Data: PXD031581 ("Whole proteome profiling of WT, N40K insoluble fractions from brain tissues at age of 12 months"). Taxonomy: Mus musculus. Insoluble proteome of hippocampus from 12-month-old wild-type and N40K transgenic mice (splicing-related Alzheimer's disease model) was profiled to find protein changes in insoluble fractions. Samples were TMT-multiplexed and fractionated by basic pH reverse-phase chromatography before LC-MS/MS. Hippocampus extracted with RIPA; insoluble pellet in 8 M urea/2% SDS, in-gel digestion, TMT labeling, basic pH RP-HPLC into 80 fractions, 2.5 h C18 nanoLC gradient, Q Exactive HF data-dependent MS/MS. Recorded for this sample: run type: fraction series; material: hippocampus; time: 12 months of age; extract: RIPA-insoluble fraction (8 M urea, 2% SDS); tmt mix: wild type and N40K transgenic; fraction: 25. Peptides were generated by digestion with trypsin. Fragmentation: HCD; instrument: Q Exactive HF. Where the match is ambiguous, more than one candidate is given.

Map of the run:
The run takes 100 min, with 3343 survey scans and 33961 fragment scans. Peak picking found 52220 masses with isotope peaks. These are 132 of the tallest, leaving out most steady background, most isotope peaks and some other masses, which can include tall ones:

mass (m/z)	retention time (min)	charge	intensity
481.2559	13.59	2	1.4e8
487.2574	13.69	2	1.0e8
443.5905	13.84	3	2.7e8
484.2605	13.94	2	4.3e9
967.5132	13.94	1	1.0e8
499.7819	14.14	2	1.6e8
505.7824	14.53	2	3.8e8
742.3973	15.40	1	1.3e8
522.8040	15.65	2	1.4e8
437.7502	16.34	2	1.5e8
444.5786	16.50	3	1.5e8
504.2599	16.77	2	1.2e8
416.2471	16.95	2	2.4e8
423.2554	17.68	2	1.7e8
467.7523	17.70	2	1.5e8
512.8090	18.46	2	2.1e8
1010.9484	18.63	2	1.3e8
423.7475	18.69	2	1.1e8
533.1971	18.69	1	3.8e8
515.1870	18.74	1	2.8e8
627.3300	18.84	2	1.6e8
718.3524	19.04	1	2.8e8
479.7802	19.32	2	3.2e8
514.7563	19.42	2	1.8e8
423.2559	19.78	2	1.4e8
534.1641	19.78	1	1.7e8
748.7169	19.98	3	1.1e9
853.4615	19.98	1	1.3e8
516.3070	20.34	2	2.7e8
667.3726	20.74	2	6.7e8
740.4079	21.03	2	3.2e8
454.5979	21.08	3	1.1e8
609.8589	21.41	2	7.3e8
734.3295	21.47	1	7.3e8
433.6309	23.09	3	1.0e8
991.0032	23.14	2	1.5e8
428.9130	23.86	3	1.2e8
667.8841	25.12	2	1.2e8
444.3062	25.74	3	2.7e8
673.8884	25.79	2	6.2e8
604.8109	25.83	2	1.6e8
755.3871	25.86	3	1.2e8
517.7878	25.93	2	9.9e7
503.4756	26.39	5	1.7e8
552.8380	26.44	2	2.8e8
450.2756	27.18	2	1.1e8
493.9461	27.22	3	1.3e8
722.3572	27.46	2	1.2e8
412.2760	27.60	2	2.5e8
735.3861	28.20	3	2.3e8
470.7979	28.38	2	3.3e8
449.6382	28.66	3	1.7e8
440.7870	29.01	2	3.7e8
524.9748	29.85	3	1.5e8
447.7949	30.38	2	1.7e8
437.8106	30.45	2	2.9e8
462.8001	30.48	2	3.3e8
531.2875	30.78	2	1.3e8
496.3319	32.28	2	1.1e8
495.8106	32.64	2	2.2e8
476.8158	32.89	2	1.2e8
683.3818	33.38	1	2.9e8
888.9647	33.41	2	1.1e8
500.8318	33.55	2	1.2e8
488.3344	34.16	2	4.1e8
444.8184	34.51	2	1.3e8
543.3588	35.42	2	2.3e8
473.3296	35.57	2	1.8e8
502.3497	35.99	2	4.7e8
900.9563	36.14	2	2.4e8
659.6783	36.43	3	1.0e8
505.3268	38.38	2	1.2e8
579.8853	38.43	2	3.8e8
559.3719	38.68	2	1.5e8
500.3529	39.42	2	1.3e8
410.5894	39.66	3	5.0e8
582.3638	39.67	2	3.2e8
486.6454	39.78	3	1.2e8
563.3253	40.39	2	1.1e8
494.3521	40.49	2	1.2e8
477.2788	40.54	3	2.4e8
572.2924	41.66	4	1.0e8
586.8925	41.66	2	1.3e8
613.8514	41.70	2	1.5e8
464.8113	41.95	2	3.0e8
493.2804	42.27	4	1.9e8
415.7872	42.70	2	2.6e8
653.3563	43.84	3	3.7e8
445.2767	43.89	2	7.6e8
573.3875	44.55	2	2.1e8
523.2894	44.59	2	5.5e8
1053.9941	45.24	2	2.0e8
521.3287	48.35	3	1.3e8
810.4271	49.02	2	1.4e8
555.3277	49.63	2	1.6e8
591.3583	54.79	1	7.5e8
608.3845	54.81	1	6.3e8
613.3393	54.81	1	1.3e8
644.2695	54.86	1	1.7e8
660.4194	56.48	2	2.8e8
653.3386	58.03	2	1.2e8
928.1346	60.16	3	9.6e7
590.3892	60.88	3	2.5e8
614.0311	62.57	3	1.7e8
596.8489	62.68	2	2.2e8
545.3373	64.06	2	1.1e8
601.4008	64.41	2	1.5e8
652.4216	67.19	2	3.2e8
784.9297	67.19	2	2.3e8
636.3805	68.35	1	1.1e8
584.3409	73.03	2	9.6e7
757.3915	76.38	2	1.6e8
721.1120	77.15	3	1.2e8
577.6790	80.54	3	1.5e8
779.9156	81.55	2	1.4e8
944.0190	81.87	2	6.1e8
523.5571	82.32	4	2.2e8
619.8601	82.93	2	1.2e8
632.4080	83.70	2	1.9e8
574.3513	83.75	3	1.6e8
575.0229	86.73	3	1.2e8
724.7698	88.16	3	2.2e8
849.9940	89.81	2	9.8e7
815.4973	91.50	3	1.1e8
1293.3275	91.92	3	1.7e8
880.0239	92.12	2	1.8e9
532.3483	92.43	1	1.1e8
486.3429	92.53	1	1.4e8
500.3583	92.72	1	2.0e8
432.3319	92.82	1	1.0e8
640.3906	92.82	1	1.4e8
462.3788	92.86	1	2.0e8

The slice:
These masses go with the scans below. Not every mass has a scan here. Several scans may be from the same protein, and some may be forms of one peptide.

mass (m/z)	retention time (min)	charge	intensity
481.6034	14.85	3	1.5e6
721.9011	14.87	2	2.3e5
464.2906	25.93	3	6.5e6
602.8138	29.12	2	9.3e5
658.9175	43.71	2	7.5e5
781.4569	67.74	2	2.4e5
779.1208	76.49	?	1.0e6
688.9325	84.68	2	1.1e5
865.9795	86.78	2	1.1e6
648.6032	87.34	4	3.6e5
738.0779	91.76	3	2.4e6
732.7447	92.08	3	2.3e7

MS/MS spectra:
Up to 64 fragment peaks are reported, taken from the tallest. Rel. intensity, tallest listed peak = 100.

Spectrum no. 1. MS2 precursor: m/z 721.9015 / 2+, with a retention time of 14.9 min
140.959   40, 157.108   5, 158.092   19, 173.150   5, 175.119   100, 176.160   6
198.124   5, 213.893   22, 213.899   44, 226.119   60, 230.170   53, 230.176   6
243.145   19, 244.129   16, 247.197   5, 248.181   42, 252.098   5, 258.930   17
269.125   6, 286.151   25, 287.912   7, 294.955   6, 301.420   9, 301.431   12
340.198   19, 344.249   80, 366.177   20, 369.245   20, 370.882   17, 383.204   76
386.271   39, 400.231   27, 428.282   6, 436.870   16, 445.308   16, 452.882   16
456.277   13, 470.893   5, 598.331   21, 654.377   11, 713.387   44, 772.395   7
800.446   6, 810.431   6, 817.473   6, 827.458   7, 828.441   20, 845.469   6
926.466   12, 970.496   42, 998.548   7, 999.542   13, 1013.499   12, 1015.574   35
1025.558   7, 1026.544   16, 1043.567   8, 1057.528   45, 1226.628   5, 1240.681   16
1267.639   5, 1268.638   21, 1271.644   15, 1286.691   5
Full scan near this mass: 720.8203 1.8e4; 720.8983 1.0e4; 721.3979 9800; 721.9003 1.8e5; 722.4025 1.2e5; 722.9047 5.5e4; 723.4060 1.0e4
Assignment: [TMT6plex]-RSPTSSPTPQR [very high]
From: Dynamin-1 (Dnm1, P39053)
Identified fragments: 157.11 -> y1-H2O | 158.09 -> y1-NH3 | 175.12 -> y1 | 198.12 -> PQ-CO internal | 226.12 -> PQ internal | 230.17 -> whole tag | 286.15 -> y2-NH3 | 383.20 -> y3-NH3 | 386.27 -> b1 | 400.23 -> y3 | 445.31 -> a2 | 456.28 -> b2-NH3 | 598.33 -> y5 | 654.38 -> b4-NH3 | 713.39 -> parent-NH3++ | 772.40 -> y7 | 817.47 -> a6 | 827.46 -> b6-H2O | 828.44 -> b6-NH3 | 845.47 -> b6 | 970.50 -> y9 | 1015.57 -> a8 | 1025.56 -> b8-H2O | 1026.54 -> b8-NH3 | 1043.57 -> b8 | 1057.53 -> y10

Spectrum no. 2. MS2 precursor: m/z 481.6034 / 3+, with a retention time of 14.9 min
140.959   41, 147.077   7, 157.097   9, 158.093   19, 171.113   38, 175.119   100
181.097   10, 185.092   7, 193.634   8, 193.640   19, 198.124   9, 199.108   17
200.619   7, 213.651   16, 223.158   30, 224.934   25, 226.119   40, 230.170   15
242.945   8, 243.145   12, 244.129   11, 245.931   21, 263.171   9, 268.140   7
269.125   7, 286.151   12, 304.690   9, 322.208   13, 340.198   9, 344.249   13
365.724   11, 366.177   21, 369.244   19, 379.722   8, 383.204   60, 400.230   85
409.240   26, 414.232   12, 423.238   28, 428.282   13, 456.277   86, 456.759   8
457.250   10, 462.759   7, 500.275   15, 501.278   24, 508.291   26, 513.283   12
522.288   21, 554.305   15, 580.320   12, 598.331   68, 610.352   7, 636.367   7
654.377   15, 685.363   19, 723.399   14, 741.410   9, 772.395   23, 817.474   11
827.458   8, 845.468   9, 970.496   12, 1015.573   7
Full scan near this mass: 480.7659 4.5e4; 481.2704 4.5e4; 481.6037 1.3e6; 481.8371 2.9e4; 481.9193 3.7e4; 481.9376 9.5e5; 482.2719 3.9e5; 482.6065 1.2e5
The same neutral mass as scan 1, at another charge and at about the same time. Shared peaks include that scan's b6, y1, y3, y5, y7 and y9.
Assignment: [TMT6plex]-RSPTSSPTPQR [very high]
From: Dynamin-1 (Dnm1, P39053)
Identified fragments: 157.10 -> SP-CO internal | 158.09 -> y1-NH3 | 171.11 -> PT-CO internal | 175.12 -> y1 | 181.10 -> PT-H2O internal | 185.09 -> SP internal | 193.64 -> b1++ | 198.12 -> PQ-CO internal | 199.11 -> PT internal | 200.62 -> y3++ | 226.12 -> PQ internal | 230.17 -> whole tag | 286.15 -> y2-NH3 | 379.72 -> b5++ | 383.20 -> y3-NH3 | 400.23 -> y3 | 414.23 -> b6-H2O++ | 423.24 -> b6++ | 456.28 -> b2-NH3 | 462.76 -> b7-H2O++ | 501.28 -> y4 | 513.28 -> b8-H2O++ | 522.29 -> b8++ | 580.32 -> y5-H2O | 598.33 -> y5 | 654.38 -> b4-NH3 | 685.36 -> y6 | 741.41 -> b5-NH3 | 772.40 -> y7 | 817.47 -> a6 | 827.46 -> b6-H2O | 845.47 -> b6 | 970.50 -> y9

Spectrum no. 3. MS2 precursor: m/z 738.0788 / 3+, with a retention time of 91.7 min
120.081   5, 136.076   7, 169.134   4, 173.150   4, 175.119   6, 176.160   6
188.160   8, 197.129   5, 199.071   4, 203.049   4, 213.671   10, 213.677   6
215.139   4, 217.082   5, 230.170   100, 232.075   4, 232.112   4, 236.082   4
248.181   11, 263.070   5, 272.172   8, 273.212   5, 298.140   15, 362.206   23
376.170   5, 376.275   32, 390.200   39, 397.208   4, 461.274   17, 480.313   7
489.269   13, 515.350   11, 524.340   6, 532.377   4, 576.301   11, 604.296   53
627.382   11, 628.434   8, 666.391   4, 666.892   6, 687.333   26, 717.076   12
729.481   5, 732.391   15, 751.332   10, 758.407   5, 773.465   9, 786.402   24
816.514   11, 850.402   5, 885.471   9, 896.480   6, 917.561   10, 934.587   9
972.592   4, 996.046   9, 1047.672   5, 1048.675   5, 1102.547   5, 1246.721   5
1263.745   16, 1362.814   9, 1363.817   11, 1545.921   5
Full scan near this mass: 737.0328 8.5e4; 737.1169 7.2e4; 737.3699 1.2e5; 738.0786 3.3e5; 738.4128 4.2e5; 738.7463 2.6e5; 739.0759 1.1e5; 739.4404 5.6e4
Assignment: [TMT6plex]-C[Carbamidomethyl]VDM[Oxidation]VVSELTSTIRK[TMT6plex] [very high]
From: a variant or close relative of Dynamin-1 (Dnm1, P39053)
Identified fragments: 197.13 -> LT-H2O internal | 199.07 -> SE-H2O internal | 215.14 -> LT internal | 217.08 -> SE internal | 230.17 -> whole tag | 263.07 -> DM[Oxidation] internal | 362.21 -> a1 | 376.28 -> y1 | 390.20 -> b1 | 461.27 -> a2 | 489.27 -> b2 | 515.35 -> y2-NH3 | 524.34 -> y7++ | 532.38 -> y2 | 576.30 -> a3 | 604.30 -> b3 | 628.43 -> y3-NH3 | 687.33 -> b4-CH4SO | 729.48 -> y4-NH3 | 732.39 -> parent-NH3+++ | 751.33 -> b4 | 786.40 -> b5-CH4SO | 816.51 -> y5-NH3 | 850.40 -> b5 | 885.47 -> b6-CH4SO | 917.56 -> y6-NH3 | 934.59 -> y6 | 1047.67 -> y7 | 1048.68 -> y7 M+1 | 1246.72 -> y9-NH3 | 1263.75 -> y9 | 1362.81 -> y10 | 1363.82 -> y10 M+1

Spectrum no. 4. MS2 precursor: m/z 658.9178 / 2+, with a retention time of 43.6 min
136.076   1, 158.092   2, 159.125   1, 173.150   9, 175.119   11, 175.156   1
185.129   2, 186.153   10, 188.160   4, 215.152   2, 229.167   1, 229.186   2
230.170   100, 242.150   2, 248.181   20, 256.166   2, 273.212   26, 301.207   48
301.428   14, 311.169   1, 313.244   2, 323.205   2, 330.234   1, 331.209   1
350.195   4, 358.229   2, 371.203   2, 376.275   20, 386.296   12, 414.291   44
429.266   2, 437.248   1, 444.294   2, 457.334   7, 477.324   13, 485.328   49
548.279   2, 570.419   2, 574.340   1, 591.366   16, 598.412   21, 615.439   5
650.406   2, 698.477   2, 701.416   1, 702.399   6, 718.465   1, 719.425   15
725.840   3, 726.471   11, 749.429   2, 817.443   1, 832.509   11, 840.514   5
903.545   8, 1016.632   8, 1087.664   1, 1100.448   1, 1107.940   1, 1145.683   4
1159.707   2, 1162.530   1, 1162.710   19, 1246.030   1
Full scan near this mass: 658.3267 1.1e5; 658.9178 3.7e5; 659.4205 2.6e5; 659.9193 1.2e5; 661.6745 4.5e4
Assignment: [TMT6plex]-ALALQNTK[TMT6plex] [very high]
From: Zinc finger protein 638 (Znf638, Q61464)
Identified fragments: 185.13 -> LA internal | 230.17 -> whole tag | 242.15 -> LQ internal | 273.21 -> a1 | 301.21 -> b1 | 376.28 -> y1 | 386.30 -> a2 | 414.29 -> b2 | 457.33 -> a3 | 477.32 -> y2 | 485.33 -> b3 | 570.42 -> a4 | 574.34 -> y3-NH3 | 591.37 -> y3 | 598.41 -> b4 | 650.41 -> parent-NH3++ | 698.48 -> a5 | 701.42 -> y4-H2O | 702.40 -> y4-NH3 | 719.43 -> y4 | 726.47 -> b5 | 832.51 -> y5 | 840.51 -> b6 | 903.55 -> y6 | 1016.63 -> y7

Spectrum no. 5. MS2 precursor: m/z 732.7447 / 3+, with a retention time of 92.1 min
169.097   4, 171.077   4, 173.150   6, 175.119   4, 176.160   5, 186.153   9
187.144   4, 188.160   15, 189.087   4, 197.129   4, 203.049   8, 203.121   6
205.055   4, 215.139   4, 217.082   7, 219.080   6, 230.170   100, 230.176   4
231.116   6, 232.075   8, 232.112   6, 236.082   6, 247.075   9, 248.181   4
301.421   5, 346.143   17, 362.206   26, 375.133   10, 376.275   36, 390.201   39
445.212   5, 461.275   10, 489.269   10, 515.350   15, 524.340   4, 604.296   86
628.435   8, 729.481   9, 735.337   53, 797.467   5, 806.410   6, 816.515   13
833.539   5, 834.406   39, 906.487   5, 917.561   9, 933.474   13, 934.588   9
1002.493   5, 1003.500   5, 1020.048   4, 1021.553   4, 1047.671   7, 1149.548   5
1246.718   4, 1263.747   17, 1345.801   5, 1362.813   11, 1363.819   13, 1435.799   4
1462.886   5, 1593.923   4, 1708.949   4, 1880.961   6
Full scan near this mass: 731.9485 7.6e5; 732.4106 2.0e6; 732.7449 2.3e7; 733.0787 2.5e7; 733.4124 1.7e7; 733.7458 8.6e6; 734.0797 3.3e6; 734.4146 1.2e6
Relative to scan 3, this peptide measures about 16.00 Da lighter. Shared peaks include that scan's b2, b3, y1, y6, y7, y7++, y9 and y10. Shifted by that mass: that scan's b4 to 735.34, b5 to 834.41.
Assignment: [TMT6plex]-C[Carbamidomethyl]VDMVVSELTSTIRK[TMT6plex] [very high]
From: a variant or close relative of Dynamin-1 (Dnm1, P39053)
Identified fragments: 171.08 -> TS-H2O internal | 187.14 -> LT-CO internal | 189.09 -> TS internal | 197.13 -> LT-H2O internal | 203.12 -> MV-CO internal | 215.14 -> LT internal | 217.08 -> SE internal | 219.08 -> DM-CO internal | 230.17 -> whole tag | 231.12 -> MV internal | 247.08 -> DM internal | 346.14 -> VDM internal | 362.21 -> a1 | 376.28 -> y1 | 390.20 -> b1 | 445.21 -> VDMV internal | 461.28 -> a2 | 489.27 -> b2 | 515.35 -> y2-NH3 | 524.34 -> y7++ | 604.30 -> b3 | 628.44 -> y3-NH3 | 729.48 -> y4-NH3 | 735.34 -> b4 | 806.41 -> a5 | 816.52 -> y5-NH3 | 833.54 -> y5 | 834.41 -> b5 | 917.56 -> y6-NH3 | 933.47 -> b6 | 934.59 -> y6 | 1002.49 -> b7-H2O | 1003.50 -> b7-H2O M+1 | 1047.67 -> y7 | 1149.55 -> b8 | 1246.72 -> y9-NH3 | 1263.75 -> y9 | 1362.81 -> y10 | 1363.82 -> y10 M+1

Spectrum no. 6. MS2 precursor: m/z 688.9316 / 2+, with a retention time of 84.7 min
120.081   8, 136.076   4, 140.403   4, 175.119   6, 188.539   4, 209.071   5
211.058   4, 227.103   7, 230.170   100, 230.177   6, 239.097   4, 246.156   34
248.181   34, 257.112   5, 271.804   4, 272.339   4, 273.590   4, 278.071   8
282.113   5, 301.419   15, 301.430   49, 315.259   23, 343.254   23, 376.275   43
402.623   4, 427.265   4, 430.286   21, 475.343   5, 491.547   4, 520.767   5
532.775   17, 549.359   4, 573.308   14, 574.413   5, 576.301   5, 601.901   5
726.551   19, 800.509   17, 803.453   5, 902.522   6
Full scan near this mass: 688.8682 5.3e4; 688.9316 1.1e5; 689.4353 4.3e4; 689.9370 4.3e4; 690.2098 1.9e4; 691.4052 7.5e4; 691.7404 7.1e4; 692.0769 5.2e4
Assignment: [TMT6plex]-ISFPEVVK[TMT6plex] [very high]
From: Interferon-induced helicase C domain-containing protein 1 (Ifih1, Q8R5F7)
Identified fragments: 120.08 -> imm F | 230.17 -> whole tag | 315.26 -> a1 | 343.25 -> b1 | 376.28 -> y1 | 430.29 -> b2 | 475.34 -> y2 | 549.36 -> a3 | 574.41 -> y3 | 800.51 -> y5 | 803.45 -> b5 | 902.52 -> b6

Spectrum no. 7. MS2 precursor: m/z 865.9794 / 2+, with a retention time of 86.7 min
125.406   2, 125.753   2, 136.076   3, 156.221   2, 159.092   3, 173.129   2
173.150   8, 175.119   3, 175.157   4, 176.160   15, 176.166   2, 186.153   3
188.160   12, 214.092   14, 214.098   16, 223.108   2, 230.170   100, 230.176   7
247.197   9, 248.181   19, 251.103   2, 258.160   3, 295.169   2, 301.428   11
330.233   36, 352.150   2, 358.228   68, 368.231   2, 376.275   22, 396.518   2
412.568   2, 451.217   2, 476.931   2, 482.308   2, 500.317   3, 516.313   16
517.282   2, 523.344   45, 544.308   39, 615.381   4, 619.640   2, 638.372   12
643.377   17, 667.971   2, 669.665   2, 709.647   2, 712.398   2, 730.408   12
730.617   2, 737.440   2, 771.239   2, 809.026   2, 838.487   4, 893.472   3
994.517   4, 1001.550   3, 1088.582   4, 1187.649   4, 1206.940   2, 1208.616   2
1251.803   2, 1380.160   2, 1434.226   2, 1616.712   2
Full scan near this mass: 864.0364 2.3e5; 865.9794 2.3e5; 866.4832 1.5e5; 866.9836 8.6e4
Assignment: [TMT6plex]-QWVSYTVDFK[TMT6plex] [very high]
From: Sortilin (Sort1, Q6PHU5)
Identified fragments: 136.08 -> imm Y | 159.09 -> imm W | 223.11 -> SY-CO internal | 230.17 -> whole tag | 251.10 -> SY internal | 330.23 -> a1 | 352.15 -> SYT internal | 358.23 -> b1 | 376.28 -> y1 | 451.22 -> VSYT internal | 516.31 -> a2 | 523.34 -> y2 | 544.31 -> b2 | 615.38 -> a3 | 638.37 -> y3 | 643.38 -> b3 | 712.40 -> b4-H2O | 730.41 -> b4 | 737.44 -> y4 | 838.49 -> y5 | 893.47 -> b5 | 994.52 -> b6 | 1001.55 -> y6 | 1088.58 -> y7 | 1187.65 -> y8 | 1208.62 -> b8

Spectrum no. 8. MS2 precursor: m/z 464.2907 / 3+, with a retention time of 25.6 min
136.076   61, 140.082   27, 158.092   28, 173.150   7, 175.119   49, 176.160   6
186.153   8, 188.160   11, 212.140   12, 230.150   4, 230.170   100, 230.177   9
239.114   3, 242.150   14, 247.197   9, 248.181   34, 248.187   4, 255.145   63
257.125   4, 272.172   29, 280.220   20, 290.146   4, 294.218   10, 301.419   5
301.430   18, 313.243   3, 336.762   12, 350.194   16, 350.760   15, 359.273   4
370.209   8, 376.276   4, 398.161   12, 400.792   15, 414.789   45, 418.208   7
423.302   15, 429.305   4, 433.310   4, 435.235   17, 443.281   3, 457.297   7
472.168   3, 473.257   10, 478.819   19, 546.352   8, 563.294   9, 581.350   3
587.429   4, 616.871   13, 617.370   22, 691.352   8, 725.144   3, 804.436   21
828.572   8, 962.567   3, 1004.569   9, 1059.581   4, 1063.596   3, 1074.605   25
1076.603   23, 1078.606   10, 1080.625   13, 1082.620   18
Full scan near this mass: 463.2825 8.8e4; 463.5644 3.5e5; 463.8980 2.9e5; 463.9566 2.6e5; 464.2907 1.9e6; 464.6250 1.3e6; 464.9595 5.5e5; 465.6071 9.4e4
Assignment: [TMT6plex]-K[TMT6plex]LQQYPR [very high]
From: Dynamin-1 (Dnm1, P39053)
Identified fragments: 136.08 -> imm Y | 158.09 -> y1-NH3 | 175.12 -> y1 | 230.17 -> whole tag | 242.15 -> LQ internal | 255.15 -> y2-NH3 | 257.13 -> QQ internal | 272.17 -> y2 | 294.22 -> b1++ | 350.76 -> b2++ | 370.21 -> LQQ internal | 414.79 -> b3++ | 418.21 -> y3-NH3 | 435.24 -> y3 | 478.82 -> b4++ | 563.29 -> y4 | 587.43 -> b1 | 691.35 -> y5 | 804.44 -> y6 | 828.57 -> b3

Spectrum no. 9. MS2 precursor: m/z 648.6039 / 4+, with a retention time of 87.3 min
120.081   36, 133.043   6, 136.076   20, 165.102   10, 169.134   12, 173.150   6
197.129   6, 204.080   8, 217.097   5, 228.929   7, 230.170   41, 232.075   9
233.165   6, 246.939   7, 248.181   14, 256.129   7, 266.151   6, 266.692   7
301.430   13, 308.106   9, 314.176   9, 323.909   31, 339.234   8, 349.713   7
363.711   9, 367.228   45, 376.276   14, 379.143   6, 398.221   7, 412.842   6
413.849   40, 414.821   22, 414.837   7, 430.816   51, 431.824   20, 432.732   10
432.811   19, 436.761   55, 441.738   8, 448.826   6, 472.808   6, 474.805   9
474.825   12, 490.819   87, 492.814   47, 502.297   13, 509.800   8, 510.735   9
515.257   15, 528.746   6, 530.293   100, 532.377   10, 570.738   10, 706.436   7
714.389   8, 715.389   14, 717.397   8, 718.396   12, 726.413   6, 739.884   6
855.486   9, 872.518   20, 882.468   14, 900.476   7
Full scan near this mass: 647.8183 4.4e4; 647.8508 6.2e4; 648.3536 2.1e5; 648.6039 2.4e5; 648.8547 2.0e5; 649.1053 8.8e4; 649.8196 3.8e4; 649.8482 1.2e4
Assignment: [TMT6plex]-HYPVSSVIFC[Carbamidomethyl]ALDPQDRK[TMT6plex] with an M+1 precursor [very high]
From: Tensin-3 (Tns3, Q5SSZ5)
Identified fragments: 120.08 -> imm F | 133.04 -> imm C(cam) | 136.08 -> imm Y | 230.17 -> whole tag | 266.69 -> y2++ | 314.18 -> b3++ | 339.23 -> a1 | 363.71 -> b4++ | 367.23 -> b1 | 376.28 -> y1 | 379.14 -> FC[Carbamidomethyl]A internal | 398.22 -> b5-H2O++ | 436.76 -> y5++ | 441.74 -> b6-H2O++ | 502.30 -> a2 | 530.29 -> b2 | 532.38 -> y2 | 726.41 -> b4 | 739.88 -> y10++ | 855.49 -> y5-NH3 | 872.52 -> y5 | 882.47 -> b6-H2O | 900.48 -> b6

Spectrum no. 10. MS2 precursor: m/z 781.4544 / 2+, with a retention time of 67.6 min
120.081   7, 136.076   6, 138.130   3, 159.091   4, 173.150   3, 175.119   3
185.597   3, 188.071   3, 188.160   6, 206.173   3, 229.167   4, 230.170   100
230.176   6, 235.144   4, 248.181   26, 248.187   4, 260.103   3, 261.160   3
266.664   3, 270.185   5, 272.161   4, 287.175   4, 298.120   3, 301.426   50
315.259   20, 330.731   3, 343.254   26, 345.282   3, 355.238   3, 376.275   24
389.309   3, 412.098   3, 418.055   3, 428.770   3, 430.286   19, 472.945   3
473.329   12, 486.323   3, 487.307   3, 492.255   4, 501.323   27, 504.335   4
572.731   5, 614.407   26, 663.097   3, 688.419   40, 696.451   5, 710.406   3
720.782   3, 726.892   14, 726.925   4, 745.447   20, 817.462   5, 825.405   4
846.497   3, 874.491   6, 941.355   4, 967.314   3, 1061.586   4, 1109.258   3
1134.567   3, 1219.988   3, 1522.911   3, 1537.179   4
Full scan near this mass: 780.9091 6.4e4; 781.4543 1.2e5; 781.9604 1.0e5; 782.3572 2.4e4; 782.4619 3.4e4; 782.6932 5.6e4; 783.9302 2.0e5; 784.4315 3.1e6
Assignment: [TMT6plex]-ISALMEPSQK[TMT6plex] [very high]
From: Tensin-3 (Tns3, Q5SSZ5)
Identified fragments: 230.17 -> whole tag | 272.16 -> SAL internal | 315.26 -> a1 | 343.25 -> b1 | 376.28 -> y1 | 430.29 -> b2 | 473.33 -> a3 | 486.32 -> y2-H2O | 487.31 -> y2-NH3 | 501.32 -> b3 | 504.34 -> y2 | 614.41 -> b4 | 688.42 -> y4 | 745.45 -> b5 | 817.46 -> y5 | 846.50 -> a6 | 874.49 -> b6 | 1061.59 -> y7

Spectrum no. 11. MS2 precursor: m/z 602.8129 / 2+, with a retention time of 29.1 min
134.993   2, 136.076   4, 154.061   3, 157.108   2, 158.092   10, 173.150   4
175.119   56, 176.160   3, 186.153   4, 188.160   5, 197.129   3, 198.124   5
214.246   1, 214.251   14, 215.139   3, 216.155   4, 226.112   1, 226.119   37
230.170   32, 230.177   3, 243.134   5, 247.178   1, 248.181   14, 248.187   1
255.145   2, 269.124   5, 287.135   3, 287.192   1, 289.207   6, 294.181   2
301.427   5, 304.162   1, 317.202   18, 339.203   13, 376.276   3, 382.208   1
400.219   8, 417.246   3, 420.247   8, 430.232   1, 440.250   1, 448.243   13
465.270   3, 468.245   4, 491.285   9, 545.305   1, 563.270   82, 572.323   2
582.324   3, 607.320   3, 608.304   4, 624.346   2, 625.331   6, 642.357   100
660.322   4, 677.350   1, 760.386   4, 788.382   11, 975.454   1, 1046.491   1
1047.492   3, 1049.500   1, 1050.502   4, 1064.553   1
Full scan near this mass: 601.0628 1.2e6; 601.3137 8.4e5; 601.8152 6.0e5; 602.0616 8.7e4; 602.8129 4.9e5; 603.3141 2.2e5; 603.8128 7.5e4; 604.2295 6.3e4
Assignment: [TMT6plex]-SMDPQLER [very high]
From: Dynamin-1 (Dnm1, P39053) (or a close relative)
Identified fragments: 157.11 -> y1-H2O | 158.09 -> y1-NH3 | 175.12 -> y1 | 198.12 -> PQ-CO internal | 215.14 -> LE-CO internal | 226.12 -> PQ internal | 230.17 -> whole tag | 243.13 -> LE internal | 287.14 -> y2-NH3 | 289.21 -> a1 | 304.16 -> y2 | 317.20 -> b1 | 339.20 -> PQL internal | 400.22 -> y3-NH3 | 417.25 -> y3 | 420.25 -> a2 | 430.23 -> b2-H2O | 448.24 -> b2 | 468.25 -> PQLE internal | 545.31 -> y4 | 563.27 -> b3 | 624.35 -> y5-H2O | 625.33 -> y5-NH3 | 642.36 -> y5 | 660.32 -> b4 | 760.39 -> a5 | 788.38 -> b5

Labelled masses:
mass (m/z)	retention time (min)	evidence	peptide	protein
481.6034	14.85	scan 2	[TMT6plex]-RSPTSSPTPQR	Dnm1
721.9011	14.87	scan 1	[TMT6plex]-RSPTSSPTPQR	Dnm1
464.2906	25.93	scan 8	[TMT6plex]-K[TMT6plex]LQQYPR	Dnm1
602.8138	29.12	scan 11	[TMT6plex]-SMDPQLER	Dnm1 (or a close relative)
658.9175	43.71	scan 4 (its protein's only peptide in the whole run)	[TMT6plex]-ALALQNTK[TMT6plex]	Znf638 (rests on one peptide)
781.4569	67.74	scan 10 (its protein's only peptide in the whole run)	[TMT6plex]-ISALMEPSQK[TMT6plex]	Tns3 (rests on one peptide)
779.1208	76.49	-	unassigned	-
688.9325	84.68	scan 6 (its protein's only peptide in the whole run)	[TMT6plex]-ISFPEVVK[TMT6plex]	Ifih1 (rests on one peptide)
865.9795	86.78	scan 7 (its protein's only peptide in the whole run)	[TMT6plex]-QWVSYTVDFK[TMT6plex]	Sort1 (rests on one peptide)
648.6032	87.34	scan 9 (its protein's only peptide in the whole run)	[TMT6plex]-HYPVSSVIFC[Carbamidomethyl]ALDPQDRK[TMT6plex] with an M+1 precursor	Tns3 (rests on one peptide)
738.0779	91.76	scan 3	[TMT6plex]-C[Carbamidomethyl]VDM[Oxidation]VVSELTSTIRK[TMT6plex]	a variant or close relative of Dnm1
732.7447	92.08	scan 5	[TMT6plex]-C[Carbamidomethyl]VDMVVSELTSTIRK[TMT6plex]	a variant or close relative of Dnm1

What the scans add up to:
- Scans 1, 2, 3, 5, 8 and 11: 4 peptides of Dynamin-1 (Dnm1, P39053) or of its close relatives.
- Scans 9 and 10: 2 peptides of Tensin-3 (Tns3, Q5SSZ5). These scans cover residues 148-157 and 1367-1384 of its 1440 residues.